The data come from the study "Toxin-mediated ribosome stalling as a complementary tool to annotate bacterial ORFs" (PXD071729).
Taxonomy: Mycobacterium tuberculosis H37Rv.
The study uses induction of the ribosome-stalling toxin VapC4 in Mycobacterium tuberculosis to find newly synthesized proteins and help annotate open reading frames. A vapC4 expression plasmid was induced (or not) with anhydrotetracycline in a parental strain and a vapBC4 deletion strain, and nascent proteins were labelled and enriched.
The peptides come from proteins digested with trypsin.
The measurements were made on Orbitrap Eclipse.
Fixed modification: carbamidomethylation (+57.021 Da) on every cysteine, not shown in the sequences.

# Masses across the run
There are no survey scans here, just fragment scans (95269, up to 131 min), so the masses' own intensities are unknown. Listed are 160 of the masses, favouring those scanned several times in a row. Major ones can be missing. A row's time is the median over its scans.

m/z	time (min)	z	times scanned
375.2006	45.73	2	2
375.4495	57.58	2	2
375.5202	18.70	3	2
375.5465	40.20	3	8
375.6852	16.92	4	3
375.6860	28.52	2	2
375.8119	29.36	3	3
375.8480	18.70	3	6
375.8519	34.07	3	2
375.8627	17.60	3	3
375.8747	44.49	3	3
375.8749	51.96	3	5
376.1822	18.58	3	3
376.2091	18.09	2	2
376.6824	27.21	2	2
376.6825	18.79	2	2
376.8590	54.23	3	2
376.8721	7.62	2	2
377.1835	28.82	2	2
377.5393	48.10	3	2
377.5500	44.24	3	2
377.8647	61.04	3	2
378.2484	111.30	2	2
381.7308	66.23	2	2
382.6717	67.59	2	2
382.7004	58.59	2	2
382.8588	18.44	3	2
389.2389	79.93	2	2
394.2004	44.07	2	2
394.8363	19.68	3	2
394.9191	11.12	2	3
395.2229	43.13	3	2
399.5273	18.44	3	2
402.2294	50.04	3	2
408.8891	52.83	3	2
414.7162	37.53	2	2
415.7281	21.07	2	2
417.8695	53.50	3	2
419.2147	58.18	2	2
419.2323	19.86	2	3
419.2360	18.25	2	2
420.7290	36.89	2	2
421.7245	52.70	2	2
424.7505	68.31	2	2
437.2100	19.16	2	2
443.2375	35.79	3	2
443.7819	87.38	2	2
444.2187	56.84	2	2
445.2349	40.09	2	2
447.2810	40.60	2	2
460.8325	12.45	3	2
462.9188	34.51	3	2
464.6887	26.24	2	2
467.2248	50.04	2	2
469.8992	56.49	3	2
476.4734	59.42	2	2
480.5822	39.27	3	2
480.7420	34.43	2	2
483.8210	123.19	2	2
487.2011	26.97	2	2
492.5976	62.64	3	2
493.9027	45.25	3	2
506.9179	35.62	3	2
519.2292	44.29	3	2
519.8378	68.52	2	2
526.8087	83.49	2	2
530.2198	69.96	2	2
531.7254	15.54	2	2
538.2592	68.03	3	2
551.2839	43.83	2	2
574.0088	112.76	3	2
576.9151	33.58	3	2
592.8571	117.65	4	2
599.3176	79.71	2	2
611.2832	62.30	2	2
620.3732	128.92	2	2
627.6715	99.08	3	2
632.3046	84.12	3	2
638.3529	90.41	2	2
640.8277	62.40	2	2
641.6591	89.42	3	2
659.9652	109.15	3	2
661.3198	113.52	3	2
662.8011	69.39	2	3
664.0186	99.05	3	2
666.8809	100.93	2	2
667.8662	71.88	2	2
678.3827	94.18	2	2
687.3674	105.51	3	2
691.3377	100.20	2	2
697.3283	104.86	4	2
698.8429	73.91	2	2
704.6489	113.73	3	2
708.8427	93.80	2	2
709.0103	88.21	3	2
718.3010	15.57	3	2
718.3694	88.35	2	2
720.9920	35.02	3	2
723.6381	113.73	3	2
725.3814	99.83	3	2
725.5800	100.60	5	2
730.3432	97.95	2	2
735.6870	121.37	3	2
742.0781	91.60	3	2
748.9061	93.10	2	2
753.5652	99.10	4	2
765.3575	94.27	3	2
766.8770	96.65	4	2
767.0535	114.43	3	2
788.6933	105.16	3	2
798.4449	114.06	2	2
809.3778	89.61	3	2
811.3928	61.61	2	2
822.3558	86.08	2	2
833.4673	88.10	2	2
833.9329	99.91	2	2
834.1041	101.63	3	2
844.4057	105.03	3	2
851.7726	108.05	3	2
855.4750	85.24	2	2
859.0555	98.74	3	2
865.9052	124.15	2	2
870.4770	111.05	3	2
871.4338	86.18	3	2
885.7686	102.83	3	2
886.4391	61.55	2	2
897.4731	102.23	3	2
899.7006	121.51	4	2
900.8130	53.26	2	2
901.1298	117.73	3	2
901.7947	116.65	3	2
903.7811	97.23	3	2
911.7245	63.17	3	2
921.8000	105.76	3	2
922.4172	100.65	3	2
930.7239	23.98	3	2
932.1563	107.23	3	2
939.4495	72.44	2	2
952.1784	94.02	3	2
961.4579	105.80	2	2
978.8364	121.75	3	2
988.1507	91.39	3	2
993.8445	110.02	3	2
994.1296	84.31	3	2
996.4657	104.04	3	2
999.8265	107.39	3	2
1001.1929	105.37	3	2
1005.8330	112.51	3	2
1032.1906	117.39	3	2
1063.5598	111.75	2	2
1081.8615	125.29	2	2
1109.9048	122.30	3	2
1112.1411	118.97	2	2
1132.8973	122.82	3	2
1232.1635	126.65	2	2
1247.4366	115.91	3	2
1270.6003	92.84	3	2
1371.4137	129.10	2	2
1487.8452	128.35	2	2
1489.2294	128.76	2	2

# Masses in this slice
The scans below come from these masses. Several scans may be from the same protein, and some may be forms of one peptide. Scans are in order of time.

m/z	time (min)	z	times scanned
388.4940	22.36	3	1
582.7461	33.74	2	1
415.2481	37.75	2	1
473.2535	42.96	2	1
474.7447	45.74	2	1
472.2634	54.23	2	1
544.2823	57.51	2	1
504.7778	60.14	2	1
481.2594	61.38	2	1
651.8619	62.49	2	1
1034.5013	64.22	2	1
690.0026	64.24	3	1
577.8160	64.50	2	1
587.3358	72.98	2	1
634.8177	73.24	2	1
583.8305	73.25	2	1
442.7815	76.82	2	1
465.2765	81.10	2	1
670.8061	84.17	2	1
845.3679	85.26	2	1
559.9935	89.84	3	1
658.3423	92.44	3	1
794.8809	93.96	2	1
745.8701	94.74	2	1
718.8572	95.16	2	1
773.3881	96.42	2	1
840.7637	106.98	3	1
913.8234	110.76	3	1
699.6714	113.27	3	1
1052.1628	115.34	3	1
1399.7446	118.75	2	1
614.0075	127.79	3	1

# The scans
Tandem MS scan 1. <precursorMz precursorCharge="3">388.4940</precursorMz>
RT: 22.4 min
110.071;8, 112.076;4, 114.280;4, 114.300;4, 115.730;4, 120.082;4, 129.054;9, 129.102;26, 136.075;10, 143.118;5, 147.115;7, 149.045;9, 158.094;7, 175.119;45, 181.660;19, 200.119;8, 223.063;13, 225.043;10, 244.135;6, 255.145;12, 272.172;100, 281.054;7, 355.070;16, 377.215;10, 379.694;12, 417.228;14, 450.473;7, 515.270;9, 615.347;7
Sequence: no peptide assigned

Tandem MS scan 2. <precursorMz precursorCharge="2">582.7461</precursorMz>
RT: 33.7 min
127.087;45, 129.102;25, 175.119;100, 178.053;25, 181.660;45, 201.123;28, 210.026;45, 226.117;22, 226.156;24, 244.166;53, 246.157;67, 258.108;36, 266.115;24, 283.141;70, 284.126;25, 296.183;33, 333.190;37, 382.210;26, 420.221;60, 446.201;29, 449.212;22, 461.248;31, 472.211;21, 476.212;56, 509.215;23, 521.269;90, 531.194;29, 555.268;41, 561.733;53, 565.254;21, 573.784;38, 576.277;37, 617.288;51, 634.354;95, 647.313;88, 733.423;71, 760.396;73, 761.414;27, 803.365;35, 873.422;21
Sequence: no reliable match

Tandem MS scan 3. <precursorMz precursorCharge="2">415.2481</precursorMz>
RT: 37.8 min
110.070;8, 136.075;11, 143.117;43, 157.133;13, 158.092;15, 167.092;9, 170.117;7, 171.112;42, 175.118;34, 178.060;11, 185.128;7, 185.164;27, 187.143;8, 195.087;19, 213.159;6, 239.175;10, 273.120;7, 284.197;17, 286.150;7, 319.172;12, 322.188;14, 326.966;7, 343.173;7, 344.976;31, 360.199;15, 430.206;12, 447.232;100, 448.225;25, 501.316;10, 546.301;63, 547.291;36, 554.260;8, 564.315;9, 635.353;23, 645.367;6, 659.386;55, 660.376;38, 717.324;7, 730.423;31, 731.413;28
Sequence: VALVSGGAR (0.99)
From: 3-alpha-(or 20-beta)-hydroxysteroid dehydrogenase (fabG3, P9WGT1)
Peak labels: a2 at 143.117, int AL-CO at 157.133, y1-NH3 at 158.092, b2 at 171.112, y1 at 175.118, int AL at 185.128, int LV-CO at 185.164, int LV at 213.159, int SGGA at 273.120, b3 at 284.197, y3-NH3 at 286.150, y4-NH3 at 343.173, y4 at 360.199, y5-NH3 at 430.206, y5 at 447.232, y6 at 546.301, y7 at 659.386, y8 at 730.423

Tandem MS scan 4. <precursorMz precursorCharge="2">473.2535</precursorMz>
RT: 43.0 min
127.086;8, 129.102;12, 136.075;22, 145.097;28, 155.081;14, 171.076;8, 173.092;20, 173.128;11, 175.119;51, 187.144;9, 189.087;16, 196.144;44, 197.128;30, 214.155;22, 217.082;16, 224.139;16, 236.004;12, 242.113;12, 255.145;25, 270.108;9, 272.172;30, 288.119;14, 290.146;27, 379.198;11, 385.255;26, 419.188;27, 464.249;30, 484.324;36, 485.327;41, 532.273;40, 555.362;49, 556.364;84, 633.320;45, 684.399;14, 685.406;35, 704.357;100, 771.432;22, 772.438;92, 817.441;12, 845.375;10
Sequence: QLATLEDR (0.99)
From: Chromosomal replication initiator protein DnaA (dnaA, P9WNW3)
Peak labels: y1 at 175.119, a2 at 214.155, b2-H2O at 224.139, y2 at 290.146, y3 at 419.188, precursor-H2O++ at 464.249, y4 at 532.273, y5 at 633.320, y6 at 704.357, y7 at 817.441
Likely also present: ATSEAVLPR [z=2] - b2 at 173.092, y2 at 272.172, y3 at 385.255, y4 at 484.324, y5 at 555.362, y6 at 684.399, y7 at 771.432

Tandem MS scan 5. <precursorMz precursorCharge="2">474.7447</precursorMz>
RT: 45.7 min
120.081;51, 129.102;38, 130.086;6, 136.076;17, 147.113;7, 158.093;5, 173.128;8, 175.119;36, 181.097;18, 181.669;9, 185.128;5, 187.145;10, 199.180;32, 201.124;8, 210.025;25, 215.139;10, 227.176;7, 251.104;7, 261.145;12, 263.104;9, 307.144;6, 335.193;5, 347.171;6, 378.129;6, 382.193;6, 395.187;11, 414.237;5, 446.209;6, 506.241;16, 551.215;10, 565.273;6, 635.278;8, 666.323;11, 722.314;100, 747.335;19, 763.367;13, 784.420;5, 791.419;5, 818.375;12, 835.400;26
Sequence: ILSEMAER (0.99)
From: Chromosomal replication initiator protein DnaA (dnaA, P9WNW3)
Peak labels: y1-NH3 at 158.093, int LS-CO at 173.128, y1 at 175.119, a2 at 199.180, int LS at 201.124, b2 at 227.176, y4 at 506.241, y5 at 635.278, y6 at 722.314, y7-NH3 at 818.375, y7 at 835.400

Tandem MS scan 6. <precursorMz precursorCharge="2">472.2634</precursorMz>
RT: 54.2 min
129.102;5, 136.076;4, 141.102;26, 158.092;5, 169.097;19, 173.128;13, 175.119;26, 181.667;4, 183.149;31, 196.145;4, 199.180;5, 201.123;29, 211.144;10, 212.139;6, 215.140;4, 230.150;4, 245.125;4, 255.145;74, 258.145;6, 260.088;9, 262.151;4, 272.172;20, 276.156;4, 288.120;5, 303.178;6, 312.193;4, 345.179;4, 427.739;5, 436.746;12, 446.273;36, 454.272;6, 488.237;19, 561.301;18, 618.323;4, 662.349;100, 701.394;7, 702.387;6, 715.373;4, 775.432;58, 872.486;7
Sequence: APITDALSR (0.99)
From: Chromosomal replication initiator protein DnaA (dnaA, P9WNW3)
Peak labels: a2 at 141.102, y1-NH3 at 158.092, b2 at 169.097, int LS-CO at 173.128, y1 at 175.119, int PI-CO at 183.149, int LS at 201.123, int PI at 211.144, int IT at 215.140, y2-NH3 at 245.125, y2 at 262.151, int TDA at 288.120, int PIT at 312.193, y8-H2O++ at 427.739, y8++ at 436.746, y4 at 446.273, y5 at 561.301, y6 at 662.349, y7 at 775.432, y8 at 872.486

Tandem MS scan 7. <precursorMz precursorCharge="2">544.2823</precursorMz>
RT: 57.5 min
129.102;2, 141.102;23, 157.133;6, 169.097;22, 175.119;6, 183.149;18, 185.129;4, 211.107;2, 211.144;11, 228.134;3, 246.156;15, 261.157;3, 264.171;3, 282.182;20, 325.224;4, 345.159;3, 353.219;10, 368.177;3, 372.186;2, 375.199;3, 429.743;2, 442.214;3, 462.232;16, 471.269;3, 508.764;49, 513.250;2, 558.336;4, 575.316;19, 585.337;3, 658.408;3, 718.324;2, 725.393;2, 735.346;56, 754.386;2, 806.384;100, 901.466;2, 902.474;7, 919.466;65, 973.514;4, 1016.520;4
Sequence: APLACLSEAR (0.99)
From: Acyl-CoA dehydrogenase FadE7 (fadE7, P95208)
Peak labels: a2 at 141.102, int LA-CO at 157.133, b2 at 169.097, y1 at 175.119, int PL-CO at 183.149, int LA at 185.129, int PL at 211.144, y2 at 246.156, b3-H2O at 264.171, b3 at 282.182, a4 at 325.224, int LAC at 345.159, b4 at 353.219, y6++ at 368.177, y3 at 375.199, int PLAC at 442.214, y4 at 462.232, y9++ at 508.764, b5 at 513.250, y5 at 575.316, y6-NH3 at 718.324, y6 at 735.346, y7 at 806.384, y8-H2O at 901.466, y8 at 919.466, y9 at 1016.520

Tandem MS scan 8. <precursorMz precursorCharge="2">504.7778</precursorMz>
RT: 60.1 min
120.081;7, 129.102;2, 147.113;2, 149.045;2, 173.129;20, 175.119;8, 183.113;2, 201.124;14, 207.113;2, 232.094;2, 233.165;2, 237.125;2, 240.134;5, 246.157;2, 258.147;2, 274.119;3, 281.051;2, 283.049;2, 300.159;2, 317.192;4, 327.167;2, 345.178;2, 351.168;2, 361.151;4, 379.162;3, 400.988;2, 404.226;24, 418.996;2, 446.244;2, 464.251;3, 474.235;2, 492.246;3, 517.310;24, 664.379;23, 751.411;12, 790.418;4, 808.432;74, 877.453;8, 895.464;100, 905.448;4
Sequence: ISGSFISAAR (0.99)
From: Acyl-CoA:diacylglycerol acyltransferase (Rv0519c, O33364)
Peak labels: F immonium at 120.081, a2 at 173.129, y1 at 175.119, b2-H2O at 183.113, b2 at 201.124, int SGS at 232.094, b3-H2O at 240.134, y2 at 246.157, b3 at 258.147, y3 at 317.192, b4-H2O at 327.167, b4 at 345.178, int SGSF at 379.162, y4 at 404.226, a5 at 464.251, b5-H2O at 474.235, b5 at 492.246, y5 at 517.310, y6 at 664.379, y7 at 751.411, y8-H2O at 790.418, y8 at 808.432, y9-H2O at 877.453, y9 at 895.464

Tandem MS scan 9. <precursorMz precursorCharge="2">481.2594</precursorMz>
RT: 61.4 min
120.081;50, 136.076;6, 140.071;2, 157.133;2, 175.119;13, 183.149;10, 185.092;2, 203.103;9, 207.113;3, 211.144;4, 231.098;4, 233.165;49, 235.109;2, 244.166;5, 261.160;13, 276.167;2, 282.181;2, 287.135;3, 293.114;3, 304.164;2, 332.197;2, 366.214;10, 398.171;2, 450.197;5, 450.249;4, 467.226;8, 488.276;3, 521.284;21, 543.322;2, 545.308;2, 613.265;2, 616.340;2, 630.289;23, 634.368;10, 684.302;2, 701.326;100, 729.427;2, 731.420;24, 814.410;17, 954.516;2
Sequence: TEPLAFAGR (0.99)
From: Probable lipid carrier protein or keto acyl-CoA thiolase Ltp3 (ltp3, I6YGD8)
Peak labels: F immonium at 120.081, y1 at 175.119, a2 at 203.103, b2 at 231.098, int PLA at 282.181, y7++ at 366.214, y4 at 450.249, y5 at 521.284, y6 at 634.368, y7 at 731.420
Likely also present: FLAYYER [z=2] - b2 at 261.160, y2 at 304.164, b3 at 332.197, y3 at 467.226, y4 at 630.289, y5 at 701.326, y6 at 814.410

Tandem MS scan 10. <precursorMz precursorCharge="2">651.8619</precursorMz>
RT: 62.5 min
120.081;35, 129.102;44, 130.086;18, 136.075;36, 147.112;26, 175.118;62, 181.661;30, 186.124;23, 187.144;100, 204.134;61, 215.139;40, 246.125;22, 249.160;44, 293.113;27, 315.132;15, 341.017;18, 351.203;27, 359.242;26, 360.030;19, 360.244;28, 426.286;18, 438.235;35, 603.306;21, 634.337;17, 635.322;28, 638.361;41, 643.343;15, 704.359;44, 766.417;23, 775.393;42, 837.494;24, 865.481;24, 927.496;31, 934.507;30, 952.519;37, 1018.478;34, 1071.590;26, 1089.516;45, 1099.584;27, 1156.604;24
Sequence: VGLRPDQVSFGK (0.99)
From: Acyl-CoA dehydrogenase FadE7 (fadE7, P95208)
Peak labels: F immonium at 120.081, a2 at 129.102, y1-NH3 at 130.086, y1 at 147.112, y2-H2O at 186.124, y2 at 204.134, y3 at 351.203, b4 at 426.286, y4 at 438.235, b6 at 638.361, precursor-NH3++ at 643.343, b7 at 766.417, a8 at 837.494, b8 at 865.481, b9-H2O at 934.507, b9 at 952.519, a10 at 1071.590, b10 at 1099.584, b11 at 1156.604

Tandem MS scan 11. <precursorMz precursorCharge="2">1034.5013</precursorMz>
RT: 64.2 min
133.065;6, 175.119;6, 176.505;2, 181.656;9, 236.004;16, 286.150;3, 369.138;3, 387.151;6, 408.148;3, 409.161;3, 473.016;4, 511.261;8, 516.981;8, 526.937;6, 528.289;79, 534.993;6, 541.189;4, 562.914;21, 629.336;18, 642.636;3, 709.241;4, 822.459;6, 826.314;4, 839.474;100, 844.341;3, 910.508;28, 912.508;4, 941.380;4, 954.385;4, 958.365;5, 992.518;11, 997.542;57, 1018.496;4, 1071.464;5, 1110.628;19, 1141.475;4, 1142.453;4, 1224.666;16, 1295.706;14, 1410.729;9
Sequence: VDDGPSSDANLSAPLTPQQR (0.99)
From: Chromosomal replication initiator protein DnaA (dnaA, P9WNW3)
Peak labels: y1 at 175.119, y2-NH3 at 286.150, b4-H2O at 369.138, b4 at 387.151, y4-NH3 at 511.261, y4 at 528.289, y5 at 629.336, b9-H2O at 826.314, y7 at 839.474, b9 at 844.341, y8 at 910.508, b10 at 958.365, y9 at 997.542, b11 at 1071.464, y10 at 1110.628, b12-NH3 at 1141.475, y11 at 1224.666, y12 at 1295.706, y13 at 1410.729

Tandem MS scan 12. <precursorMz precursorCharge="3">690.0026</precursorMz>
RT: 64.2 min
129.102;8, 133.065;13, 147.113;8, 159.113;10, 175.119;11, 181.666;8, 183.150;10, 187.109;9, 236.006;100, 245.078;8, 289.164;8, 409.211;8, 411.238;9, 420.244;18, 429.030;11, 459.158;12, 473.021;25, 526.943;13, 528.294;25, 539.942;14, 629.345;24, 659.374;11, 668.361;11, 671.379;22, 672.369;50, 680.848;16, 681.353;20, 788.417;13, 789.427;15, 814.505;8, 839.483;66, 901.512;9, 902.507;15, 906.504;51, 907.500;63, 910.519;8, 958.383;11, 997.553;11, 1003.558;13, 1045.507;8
Same neutral mass as scan 11, in a different charge state and at about the same time. Recurring here: that scan's b10, y1, y4, y5, y7, y8 and y9.
Sequence: VDDGPSSDANLSAPLTPQQR (0.90)
From: Chromosomal replication initiator protein DnaA (dnaA, P9WNW3)
Peak labels: y1 at 175.119, a2 at 187.109, y7-H2O++ at 411.238, y7++ at 420.244, y4 at 528.294, y5 at 629.345, y7 at 839.483, y8 at 910.519, b10 at 958.383, y9 at 997.553

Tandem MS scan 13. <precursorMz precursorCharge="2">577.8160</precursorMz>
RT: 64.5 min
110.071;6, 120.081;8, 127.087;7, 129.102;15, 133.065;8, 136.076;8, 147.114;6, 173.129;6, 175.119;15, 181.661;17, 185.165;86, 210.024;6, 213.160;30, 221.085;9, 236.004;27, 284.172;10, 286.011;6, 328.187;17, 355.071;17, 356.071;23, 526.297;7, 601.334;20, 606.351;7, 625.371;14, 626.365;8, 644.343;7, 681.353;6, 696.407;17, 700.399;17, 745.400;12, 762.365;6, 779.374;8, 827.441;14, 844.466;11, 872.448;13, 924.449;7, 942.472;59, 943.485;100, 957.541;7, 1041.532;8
Sequence: LVDMAVELHK (0.99)
From: Acyl-CoA dehydrogenase FadE7 (fadE7, P95208)
Peak labels: H immonium at 110.071, y1-H2O at 129.102, y1 at 147.114, a2 at 185.165, b2 at 213.160, y2 at 284.172, b3 at 328.187, y4 at 526.297, y5 at 625.371, y6 at 696.407, y7 at 827.441, y8-H2O at 924.449, y8 at 942.472, y9 at 1041.532

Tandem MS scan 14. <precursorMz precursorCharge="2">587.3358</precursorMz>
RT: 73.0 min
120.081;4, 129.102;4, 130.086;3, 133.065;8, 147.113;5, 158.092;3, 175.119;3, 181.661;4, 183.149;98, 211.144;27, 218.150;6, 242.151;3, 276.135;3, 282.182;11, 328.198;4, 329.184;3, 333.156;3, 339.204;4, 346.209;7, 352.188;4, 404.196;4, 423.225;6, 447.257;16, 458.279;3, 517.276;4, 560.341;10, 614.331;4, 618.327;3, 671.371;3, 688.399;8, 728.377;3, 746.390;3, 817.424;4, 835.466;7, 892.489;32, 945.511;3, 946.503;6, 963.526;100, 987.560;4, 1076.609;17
Sequence: PIAGFQLTQAK (0.99)
From: Acyl-CoA dehydrogenase FadE7 (fadE7, P95208)
Peak labels: F immonium at 120.081, y1-H2O at 129.102, y1-NH3 at 130.086, y1 at 147.113, a2 at 183.149, b2 at 211.144, y2 at 218.150, int QL at 242.151, int FQ at 276.135, b3 at 282.182, y3-H2O at 328.198, y3-NH3 at 329.184, int GFQ at 333.156, b4 at 339.204, y3 at 346.209, int AGFQ at 404.196, y4 at 447.257, y5 at 560.341, b6 at 614.331, y6-NH3 at 671.371, y6 at 688.399, y7 at 835.466, y8 at 892.489, y9-H2O at 945.511, y9-NH3 at 946.503, y9 at 963.526, y10 at 1076.609

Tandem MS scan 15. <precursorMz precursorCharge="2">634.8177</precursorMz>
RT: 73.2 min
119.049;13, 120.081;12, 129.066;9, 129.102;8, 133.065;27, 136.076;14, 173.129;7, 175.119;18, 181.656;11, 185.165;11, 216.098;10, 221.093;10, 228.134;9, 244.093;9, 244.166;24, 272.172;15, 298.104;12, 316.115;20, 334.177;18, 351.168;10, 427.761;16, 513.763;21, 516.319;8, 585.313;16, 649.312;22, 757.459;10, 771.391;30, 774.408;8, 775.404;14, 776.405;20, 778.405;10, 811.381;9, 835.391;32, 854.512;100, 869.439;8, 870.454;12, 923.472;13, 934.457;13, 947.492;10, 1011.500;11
Sequence: YGIVWGAM[Oxidation]GAAR isolated at M+1 (0.90)
From: Acyl-CoA dehydrogenase FadE7 (fadE7, P95208)
Peak labels: Y immonium at 136.076, y1 at 175.119, b2 at 221.093, b3 at 334.177, y7-CH4SO at 585.313, y7 at 649.312, y8-CH4SO at 771.391, y8 at 835.391, y9-CH4SO at 870.454, y9 at 934.457

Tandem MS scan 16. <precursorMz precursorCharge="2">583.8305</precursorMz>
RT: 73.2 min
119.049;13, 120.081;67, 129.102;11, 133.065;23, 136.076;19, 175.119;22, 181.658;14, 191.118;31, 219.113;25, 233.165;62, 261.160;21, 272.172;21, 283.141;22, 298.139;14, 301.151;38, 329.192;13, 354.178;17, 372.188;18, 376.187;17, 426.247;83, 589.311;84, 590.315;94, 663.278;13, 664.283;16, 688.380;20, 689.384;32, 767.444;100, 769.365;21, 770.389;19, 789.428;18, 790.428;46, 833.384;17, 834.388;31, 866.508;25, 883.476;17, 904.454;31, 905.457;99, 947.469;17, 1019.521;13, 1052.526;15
Sequence: NSVVPLPDAVR (0.90)
From: Polyprenol-phosphate-mannose--protein mannosyltransferase (pmt, P9WN05)
Peak labels: y1 at 175.119, b3-H2O at 283.141, b3 at 301.151, y7 at 767.444, y8 at 866.508
Likely also present: LFDTVYPPGR [z=2] - b2 at 261.160, y3 at 329.192, b3 at 376.187, y4 at 426.247, y5 at 589.311, y6 at 688.380, y7 at 789.428, y8 at 904.454

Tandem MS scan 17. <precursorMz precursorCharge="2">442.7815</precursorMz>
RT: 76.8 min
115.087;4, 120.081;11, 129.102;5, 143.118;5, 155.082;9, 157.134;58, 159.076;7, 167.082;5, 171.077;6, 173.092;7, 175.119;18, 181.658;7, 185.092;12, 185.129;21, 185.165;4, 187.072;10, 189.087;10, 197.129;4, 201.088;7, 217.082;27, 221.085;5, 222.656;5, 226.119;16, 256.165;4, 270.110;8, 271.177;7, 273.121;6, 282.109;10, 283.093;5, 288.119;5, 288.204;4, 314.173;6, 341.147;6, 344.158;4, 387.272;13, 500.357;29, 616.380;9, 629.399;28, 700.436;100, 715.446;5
Sequence: ALAEIVLR (0.99)
From: Chromosomal replication initiator protein DnaA (dnaA, P9WNW3)
Peak labels: a2 at 157.134, int AE-CO at 173.092, y1 at 175.119, b2 at 185.129, int AE at 201.088, b3 at 256.165, y2-NH3 at 271.177, y2 at 288.204, int LAE at 314.173, y3 at 387.272, y4 at 500.357, y5 at 629.399, y6 at 700.436

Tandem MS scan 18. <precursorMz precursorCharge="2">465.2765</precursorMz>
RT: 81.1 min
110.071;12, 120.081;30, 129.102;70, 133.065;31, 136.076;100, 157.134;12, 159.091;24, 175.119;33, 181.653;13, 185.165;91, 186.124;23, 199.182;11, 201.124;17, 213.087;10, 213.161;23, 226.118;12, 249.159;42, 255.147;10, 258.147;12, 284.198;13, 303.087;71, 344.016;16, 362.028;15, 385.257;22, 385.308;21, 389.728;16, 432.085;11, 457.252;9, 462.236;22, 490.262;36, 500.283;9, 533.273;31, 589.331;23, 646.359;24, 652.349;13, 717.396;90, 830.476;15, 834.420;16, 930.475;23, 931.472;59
Sequence: VLALAWEK (0.99)
From: Probable lipid carrier protein or keto acyl-CoA thiolase Ltp3 (ltp3, I6YGD8)
Peak labels: y1-H2O at 129.102, W immonium at 159.091, a2 at 185.165, b2 at 213.161, y2-H2O at 258.147, b3 at 284.198, y3 at 462.236, y4 at 533.273, y5 at 646.359, y6 at 717.396, y7 at 830.476

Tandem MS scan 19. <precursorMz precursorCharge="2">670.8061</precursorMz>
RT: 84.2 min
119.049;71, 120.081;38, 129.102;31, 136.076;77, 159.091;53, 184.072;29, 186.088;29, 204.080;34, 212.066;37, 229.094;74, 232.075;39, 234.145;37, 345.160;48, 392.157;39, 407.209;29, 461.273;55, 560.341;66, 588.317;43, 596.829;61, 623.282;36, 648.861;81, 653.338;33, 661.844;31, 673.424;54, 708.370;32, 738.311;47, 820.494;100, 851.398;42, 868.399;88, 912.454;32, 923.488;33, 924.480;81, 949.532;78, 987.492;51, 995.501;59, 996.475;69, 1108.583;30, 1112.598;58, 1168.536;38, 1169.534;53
Sequence: SAWQCALDYAR (0.90)
From: Acyl-CoA dehydrogenase FadE7 (fadE7, P95208)
Peak labels: Y immonium at 136.076, W immonium at 159.091, b3 at 345.160, y6 at 708.370, y7 at 868.399, y8 at 996.475
Likely also present: NNYEFLVQVSK [z=2] - b2 at 229.094, y2 at 234.145, b3 at 392.157, y4 at 461.273, y5 at 560.341, y6 at 673.424, y7 at 820.494, y8 at 949.532, y9 at 1112.598

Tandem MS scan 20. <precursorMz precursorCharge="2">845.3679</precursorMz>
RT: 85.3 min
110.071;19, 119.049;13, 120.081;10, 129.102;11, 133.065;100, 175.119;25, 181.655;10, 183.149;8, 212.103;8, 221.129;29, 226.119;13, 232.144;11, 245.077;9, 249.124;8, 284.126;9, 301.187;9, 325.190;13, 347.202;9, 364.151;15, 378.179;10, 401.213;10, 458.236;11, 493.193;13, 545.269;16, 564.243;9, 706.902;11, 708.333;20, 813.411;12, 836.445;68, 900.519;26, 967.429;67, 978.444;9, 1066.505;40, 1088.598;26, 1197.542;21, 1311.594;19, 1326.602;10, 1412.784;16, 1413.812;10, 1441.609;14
Sequence: TFDEMVMQYSGPER (0.99)
From: ATPase BagB (bagB, I6Y498)
Peak labels: F immonium at 120.081, y1 at 175.119, a2 at 221.129, int DE at 245.077, b2 at 249.124, int GPE at 284.126, b3 at 364.151, y3 at 401.213, y4 at 458.236, b4 at 493.193, y5 at 545.269, y6 at 708.333, y8 at 967.429, y9 at 1066.505, y10 at 1197.542, y12 at 1441.609

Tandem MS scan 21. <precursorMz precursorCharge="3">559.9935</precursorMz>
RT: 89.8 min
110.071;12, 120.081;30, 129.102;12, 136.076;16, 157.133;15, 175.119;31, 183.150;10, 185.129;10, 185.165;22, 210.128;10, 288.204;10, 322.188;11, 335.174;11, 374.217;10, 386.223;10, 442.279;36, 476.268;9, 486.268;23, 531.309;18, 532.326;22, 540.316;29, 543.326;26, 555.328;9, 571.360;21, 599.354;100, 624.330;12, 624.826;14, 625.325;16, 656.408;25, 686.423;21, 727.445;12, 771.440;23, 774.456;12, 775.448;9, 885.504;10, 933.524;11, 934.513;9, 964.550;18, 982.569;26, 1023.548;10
Sequence: RLDTLPPGTALTPLGR (0.99)
From: Probable phosphoglycerate mutase (Phosphoglyceromutase) (Phosphoglycerate phosphomutase) (Rv3837c, P96241)
Peak labels: int AL-CO at 157.133, y1 at 175.119, int AL at 185.129, y4 at 442.279, b9++ at 476.268, b4 at 486.268, y11-H2O++ at 531.309, y11++ at 540.316, y5 at 543.326, a5 at 571.360, b5 at 599.354, y6 at 656.408, y7 at 727.445, b7-H2O at 775.448, b9-H2O at 933.524, b9-NH3 at 934.513, y10-H2O at 964.550, y10 at 982.569

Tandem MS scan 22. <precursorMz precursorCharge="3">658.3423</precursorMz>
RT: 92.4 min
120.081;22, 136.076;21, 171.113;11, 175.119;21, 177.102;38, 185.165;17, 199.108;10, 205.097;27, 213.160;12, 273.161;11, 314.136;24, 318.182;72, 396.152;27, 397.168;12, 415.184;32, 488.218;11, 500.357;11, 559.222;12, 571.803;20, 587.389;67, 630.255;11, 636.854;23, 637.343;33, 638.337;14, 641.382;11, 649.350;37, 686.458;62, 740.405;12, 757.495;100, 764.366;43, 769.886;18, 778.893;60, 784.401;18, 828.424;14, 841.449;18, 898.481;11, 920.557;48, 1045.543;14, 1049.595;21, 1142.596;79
Sequence: GFIVPTDTPGFTANTIGHK (0.90)
From: Acyl-CoA dehydrogenase FadE7 (fadE7, P95208)
Peak labels: F immonium at 120.081, a2 at 177.102, b2 at 205.097, int PTD at 314.136, b3 at 318.182, int PTDT at 415.184, y11++ at 571.803, y7 at 740.405, y15-H2O++ at 769.886, y15++ at 778.893, y16++ at 828.424, y8 at 841.449, y10 at 1045.543, y11 at 1142.596

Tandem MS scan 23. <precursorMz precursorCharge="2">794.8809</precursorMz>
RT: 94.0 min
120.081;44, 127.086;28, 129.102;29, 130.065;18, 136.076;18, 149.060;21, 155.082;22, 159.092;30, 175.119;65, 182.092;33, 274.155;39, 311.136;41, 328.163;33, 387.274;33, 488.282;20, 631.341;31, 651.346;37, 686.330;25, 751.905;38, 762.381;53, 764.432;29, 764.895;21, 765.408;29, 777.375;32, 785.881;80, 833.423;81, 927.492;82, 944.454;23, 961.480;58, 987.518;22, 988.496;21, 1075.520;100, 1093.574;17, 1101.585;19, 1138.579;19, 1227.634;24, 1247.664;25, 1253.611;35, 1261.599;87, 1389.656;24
Sequence: unassigned

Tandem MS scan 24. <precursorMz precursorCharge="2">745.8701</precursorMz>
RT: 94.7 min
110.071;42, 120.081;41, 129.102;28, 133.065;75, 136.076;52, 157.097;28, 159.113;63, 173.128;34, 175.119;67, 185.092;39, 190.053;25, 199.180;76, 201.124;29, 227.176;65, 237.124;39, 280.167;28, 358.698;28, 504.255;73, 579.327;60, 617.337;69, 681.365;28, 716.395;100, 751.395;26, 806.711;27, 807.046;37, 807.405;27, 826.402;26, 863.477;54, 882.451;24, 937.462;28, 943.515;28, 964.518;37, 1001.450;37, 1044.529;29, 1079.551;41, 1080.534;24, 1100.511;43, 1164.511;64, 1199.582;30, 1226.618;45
Sequence: YTFDTFVIGASNR (0.99)
From: Chromosomal replication initiator protein DnaA (dnaA, P9WNW3)
Peak labels: F immonium at 120.081, Y immonium at 136.076, y1 at 175.119, a2 at 237.124, y5 at 504.255, y6 at 617.337, y8 at 863.477, y9 at 964.518, y10 at 1079.551, y11 at 1226.618

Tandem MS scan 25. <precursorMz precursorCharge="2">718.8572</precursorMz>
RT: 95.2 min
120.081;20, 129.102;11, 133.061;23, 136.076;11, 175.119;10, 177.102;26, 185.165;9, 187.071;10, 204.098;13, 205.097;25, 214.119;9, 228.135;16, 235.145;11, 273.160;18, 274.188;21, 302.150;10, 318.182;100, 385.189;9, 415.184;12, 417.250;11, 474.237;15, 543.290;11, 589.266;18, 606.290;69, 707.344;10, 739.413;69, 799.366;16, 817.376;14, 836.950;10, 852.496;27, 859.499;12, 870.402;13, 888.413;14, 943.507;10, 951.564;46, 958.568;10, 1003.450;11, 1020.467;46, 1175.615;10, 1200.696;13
Compared with scan 22, this peptide measures about 536.31 Da lighter. The peaks in common include scan 22's b2 and b3. Moved by the same mass: scan 22's y7 to 204.098 (y2 here), y11 to 606.290 (y6 here).
Sequence: GFIVPTDTPGFTAN (0.99)
From: Acyl-CoA dehydrogenase FadE7 (fadE7, P95208)
Peak labels: F immonium at 120.081, y1 at 133.061, a2 at 177.102, y2-NH3 at 187.071, y2 at 204.098, b2 at 205.097, int PGF at 302.150, b3 at 318.182, int PTDT at 415.184, b4 at 417.250, int PGFTA at 474.237, y6-NH3 at 589.266, y6 at 606.290, y7 at 707.344, y10-NH3 at 1003.450, y10 at 1020.467

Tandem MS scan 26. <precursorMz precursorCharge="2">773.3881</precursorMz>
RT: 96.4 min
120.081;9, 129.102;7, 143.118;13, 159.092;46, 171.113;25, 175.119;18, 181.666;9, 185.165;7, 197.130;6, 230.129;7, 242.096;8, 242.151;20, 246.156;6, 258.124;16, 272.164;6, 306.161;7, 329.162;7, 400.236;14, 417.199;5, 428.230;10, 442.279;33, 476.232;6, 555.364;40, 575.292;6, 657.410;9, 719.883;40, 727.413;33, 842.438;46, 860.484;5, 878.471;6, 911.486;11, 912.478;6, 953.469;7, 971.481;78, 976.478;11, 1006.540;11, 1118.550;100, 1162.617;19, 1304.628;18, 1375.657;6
Sequence: VAAWFEDGDLPVAR (0.99)
From: Acyl-CoA dehydrogenase FadE7 (fadE7, P95208)
Peak labels: F immonium at 120.081, a2 at 143.118, W immonium at 159.092, b2 at 171.113, y1 at 175.119, int PV at 197.130, int AW-CO at 230.129, b3 at 242.151, y2 at 246.156, int AW at 258.124, int AAW at 329.162, a4 at 400.236, b4 at 428.230, y4 at 442.279, int AAWF at 476.232, y5 at 555.364, y7 at 727.413, y8 at 842.438, y9-H2O at 953.469, y9 at 971.481, y10 at 1118.550, y11 at 1304.628, y12 at 1375.657

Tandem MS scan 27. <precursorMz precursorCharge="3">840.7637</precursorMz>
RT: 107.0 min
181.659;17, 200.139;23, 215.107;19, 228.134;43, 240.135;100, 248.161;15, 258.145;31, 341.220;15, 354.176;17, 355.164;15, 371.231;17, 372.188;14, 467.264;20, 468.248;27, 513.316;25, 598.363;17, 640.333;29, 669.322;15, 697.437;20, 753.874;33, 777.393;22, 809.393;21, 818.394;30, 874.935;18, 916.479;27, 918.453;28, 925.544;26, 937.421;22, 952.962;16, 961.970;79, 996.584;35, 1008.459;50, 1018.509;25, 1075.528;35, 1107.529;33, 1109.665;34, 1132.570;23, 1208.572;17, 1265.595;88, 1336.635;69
Sequence: GSIINISSIEGLAGTVACHGYTATK (0.99)
From: 3-alpha-(or 20-beta)-hydroxysteroid dehydrogenase (fabG3, P9WGT1)
Peak labels: int IN-CO at 200.139, int IN at 228.134, b3-H2O at 240.135, y2 at 248.161, b3 at 258.145, int IIN at 341.220, b4 at 371.231, b5-H2O at 467.264, b5-NH3 at 468.248, b6 at 598.363, y6 at 640.333, y15++ at 753.874, y7 at 777.393, y16-H2O++ at 809.393, y16++ at 818.394, y17++ at 874.935, y18++ at 918.453, y8 at 937.421, y19-H2O++ at 952.962, y19++ at 961.970, y9 at 1008.459, y20++ at 1018.509, y21++ at 1075.528, y10 at 1107.529, y11 at 1208.572, y12 at 1265.595, y13 at 1336.635
Likely also present: GDVTTVLAEVALPGAIR [z=2] - y5 at 513.316, y7 at 697.437, y9 at 925.544, y10 at 996.584, y11 at 1109.665

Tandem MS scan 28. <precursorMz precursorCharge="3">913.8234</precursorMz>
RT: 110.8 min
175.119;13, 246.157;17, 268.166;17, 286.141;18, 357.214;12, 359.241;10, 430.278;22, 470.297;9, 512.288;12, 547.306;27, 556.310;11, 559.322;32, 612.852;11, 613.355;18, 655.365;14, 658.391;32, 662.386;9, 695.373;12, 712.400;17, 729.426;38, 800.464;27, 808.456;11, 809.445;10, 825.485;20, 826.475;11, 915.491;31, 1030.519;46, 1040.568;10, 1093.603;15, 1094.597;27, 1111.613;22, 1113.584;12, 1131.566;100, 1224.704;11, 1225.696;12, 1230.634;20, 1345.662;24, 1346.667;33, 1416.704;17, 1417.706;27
Sequence: ITALANQIGGTAIVADVTDDAAVEALAR (0.98)
From: Uncharacterized oxidoreductase Rv0484c (Rv0484c, P9WGR5)
Peak labels: y1 at 175.119, y2 at 246.157, b3-H2O at 268.166, int VAD at 286.141, int TALA at 357.214, y3 at 359.241, y4 at 430.278, b5 at 470.297, y5 at 559.322, y6 at 658.391, b7-NH3 at 695.373, b7 at 712.400, y7 at 729.426, y8 at 800.464, b8-NH3 at 808.456, b8 at 825.485, y9 at 915.491, y10 at 1030.519, b11 at 1040.568, b12-H2O at 1093.603, b12 at 1111.613, y11 at 1131.566, b13 at 1224.704, y12 at 1230.634, y13 at 1345.662, y13 iso1 at 1346.667, y14 at 1416.704, y14 iso1 at 1417.706

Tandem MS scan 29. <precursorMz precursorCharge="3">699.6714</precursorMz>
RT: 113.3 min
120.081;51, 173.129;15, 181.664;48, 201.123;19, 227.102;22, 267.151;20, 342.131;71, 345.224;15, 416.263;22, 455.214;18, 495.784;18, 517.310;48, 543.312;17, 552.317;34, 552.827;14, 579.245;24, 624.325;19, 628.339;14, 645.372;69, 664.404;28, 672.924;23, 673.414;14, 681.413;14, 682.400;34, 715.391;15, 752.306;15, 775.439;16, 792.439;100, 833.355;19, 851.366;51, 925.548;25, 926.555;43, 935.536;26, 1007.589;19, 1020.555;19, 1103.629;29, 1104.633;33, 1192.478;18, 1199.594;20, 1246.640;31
Sequence: TPM[Oxidation]TDW[Trp->Kynurenin]VPEDIFQTALGR (0.80)
From: 3-alpha-(or 20-beta)-hydroxysteroid dehydrogenase (fabG3, P9WGT1), if the peptide is right
Peak labels: F immonium at 120.081, int PE at 227.102, int PED at 342.131, y3 at 345.224, y4 at 416.263, int PEDI at 455.214, y5 at 517.310, y6-NH3 at 628.339, y6 at 645.372, b6 at 752.306, y7 at 792.439, b7-H2O at 833.355, b7 at 851.366, y9 at 1020.555, b10 at 1192.478, y11 at 1246.640

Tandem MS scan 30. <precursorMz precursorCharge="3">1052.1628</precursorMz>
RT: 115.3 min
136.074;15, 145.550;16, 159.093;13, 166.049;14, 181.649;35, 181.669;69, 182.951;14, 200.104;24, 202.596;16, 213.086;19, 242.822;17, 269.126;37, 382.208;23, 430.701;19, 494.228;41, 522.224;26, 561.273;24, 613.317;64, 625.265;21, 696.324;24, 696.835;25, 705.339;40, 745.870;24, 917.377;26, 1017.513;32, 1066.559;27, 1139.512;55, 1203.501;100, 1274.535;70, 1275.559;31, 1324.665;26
Sequence: AQSILDNQFYQTVATSLAGTQEYMAM[Oxidation]EK (0.85)
From: ATPase BagB (bagB, I6Y498)
Peak labels: Y immonium at 136.074, b2 at 200.104, b3-H2O at 269.126, b4-H2O at 382.208, y4 at 494.228, y5-CH4SO at 561.273, y5 at 625.265, y7 at 917.377, b9 at 1017.513, y10-CH4SO at 1139.512, y10 at 1203.501, y11 at 1274.535

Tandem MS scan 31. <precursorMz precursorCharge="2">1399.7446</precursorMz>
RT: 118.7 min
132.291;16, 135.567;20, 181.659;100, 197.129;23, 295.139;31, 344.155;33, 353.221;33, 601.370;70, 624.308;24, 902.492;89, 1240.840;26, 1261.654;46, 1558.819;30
Sequence: FTGANPTVPVVGVPSLPFDVSDLEALR isolated at M+1 (0.60)
From: ATPase BagB (bagB, I6Y498), if the peptide is right
Peak labels: int VP at 197.129, int TGAN at 344.155, int PVVG at 353.221, y5 at 601.370, y8 at 902.492, y11 at 1261.654, y14 at 1558.819

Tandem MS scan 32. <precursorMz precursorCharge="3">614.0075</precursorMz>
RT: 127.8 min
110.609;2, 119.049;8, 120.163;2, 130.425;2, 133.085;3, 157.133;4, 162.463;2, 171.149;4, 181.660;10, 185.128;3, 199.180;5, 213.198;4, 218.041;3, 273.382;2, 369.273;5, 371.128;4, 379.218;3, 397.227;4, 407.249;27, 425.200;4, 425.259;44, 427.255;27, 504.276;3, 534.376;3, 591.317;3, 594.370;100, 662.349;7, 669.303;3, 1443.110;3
Sequence: LAVPDDVLELIASSIER (0.90)
From: Chromosomal replication initiator protein DnaA (dnaA, P9WNW3)
Peak labels: a2 at 157.133, b2 at 185.128, y7-H2O++ at 379.218, y4 at 504.276, y5 at 591.317, y6 at 662.349

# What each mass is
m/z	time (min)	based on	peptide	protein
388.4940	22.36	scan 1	unlabelled	-
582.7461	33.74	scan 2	unlabelled	-
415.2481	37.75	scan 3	VALVSGGAR	fabG3
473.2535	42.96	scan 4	QLATLEDR	dnaA
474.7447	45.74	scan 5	ILSEMAER	dnaA
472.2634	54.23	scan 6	APITDALSR	dnaA
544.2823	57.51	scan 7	APLACLSEAR	fadE7
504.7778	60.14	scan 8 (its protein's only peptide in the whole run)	ISGSFISAAR	Acyl-CoA:diacylglycerol acyltransferase (O33364) (rests on one peptide)
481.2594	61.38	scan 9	TEPLAFAGR	ltp3
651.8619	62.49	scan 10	VGLRPDQVSFGK	fadE7
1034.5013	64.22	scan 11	VDDGPSSDANLSAPLTPQQR	dnaA
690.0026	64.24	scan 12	VDDGPSSDANLSAPLTPQQR	dnaA
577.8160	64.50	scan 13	LVDMAVELHK	fadE7
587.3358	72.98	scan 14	PIAGFQLTQAK	fadE7
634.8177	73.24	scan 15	YGIVWGAM[Oxidation]GAAR isolated at M+1	fadE7
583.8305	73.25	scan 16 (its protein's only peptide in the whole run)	NSVVPLPDAVR	pmt (rests on one peptide)
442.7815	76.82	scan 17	ALAEIVLR	dnaA
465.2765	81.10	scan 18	VLALAWEK	ltp3
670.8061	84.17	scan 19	SAWQCALDYAR	fadE7
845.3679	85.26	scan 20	TFDEMVMQYSGPER	bagB
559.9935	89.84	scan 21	RLDTLPPGTALTPLGR	Probable phosphoglycerate mutase (Phosphoglyceromutase) (Phosphoglycerate phosphomutase) (P96241)
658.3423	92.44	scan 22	GFIVPTDTPGFTANTIGHK	fadE7
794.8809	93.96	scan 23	unlabelled	-
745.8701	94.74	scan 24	YTFDTFVIGASNR	dnaA
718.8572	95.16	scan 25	GFIVPTDTPGFTAN	fadE7
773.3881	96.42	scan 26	VAAWFEDGDLPVAR	fadE7
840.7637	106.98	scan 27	GSIINISSIEGLAGTVACHGYTATK	fabG3
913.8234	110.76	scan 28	ITALANQIGGTAIVADVTDDAAVEALAR	Rv0484c
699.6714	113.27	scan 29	TPM[Oxidation]TDW[Trp->Kynurenin]VPEDIFQTALGR (uncertain)	fabG3, if the peptide is right
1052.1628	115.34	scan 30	AQSILDNQFYQTVATSLAGTQEYMAM[Oxidation]EK	bagB
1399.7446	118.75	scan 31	FTGANPTVPVVGVPSLPFDVSDLEALR isolated at M+1 (uncertain)	bagB, if the peptide is right
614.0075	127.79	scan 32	LAVPDDVLELIASSIER	dnaA

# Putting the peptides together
- Scans 3 and 27: 2 peptides of 3-alpha-(or 20-beta)-hydroxysteroid dehydrogenase (fabG3, P9WGT1). These scans cover residues 9-17 and 133-157 of its 260 residues. Scan 29 may belong here too.
- Scans 4, 5, 6, 11, 12, 17, 24 and 32: 7 peptides of Chromosomal replication initiator protein DnaA (dnaA, P9WNW3). These scans cover residues 26-45, 80-88, 172-184, 310-317, 351-367, 393-400 and 480-487 of its 507 residues.
- Scans 7, 10, 13, 14, 15, 19, 22, 25 and 26: 9 peptides of Acyl-CoA dehydrogenase FadE7 (fadE7, P95208). These scans cover residues 44-57, 195-213, 245-277, 285-305 and 320-331 of its 395 residues.
- Scans 9 and 18: 2 peptides of Probable lipid carrier protein or keto acyl-CoA thiolase Ltp3 (ltp3, I6YGD8). These scans cover residues 109-116 and 244-252 of its 394 residues.
- Scans 20 and 30: 2 peptides of ATPase BagB (bagB, I6Y498). These scans cover residues 97-138 of its 386 residues. Scan 31 may belong here too.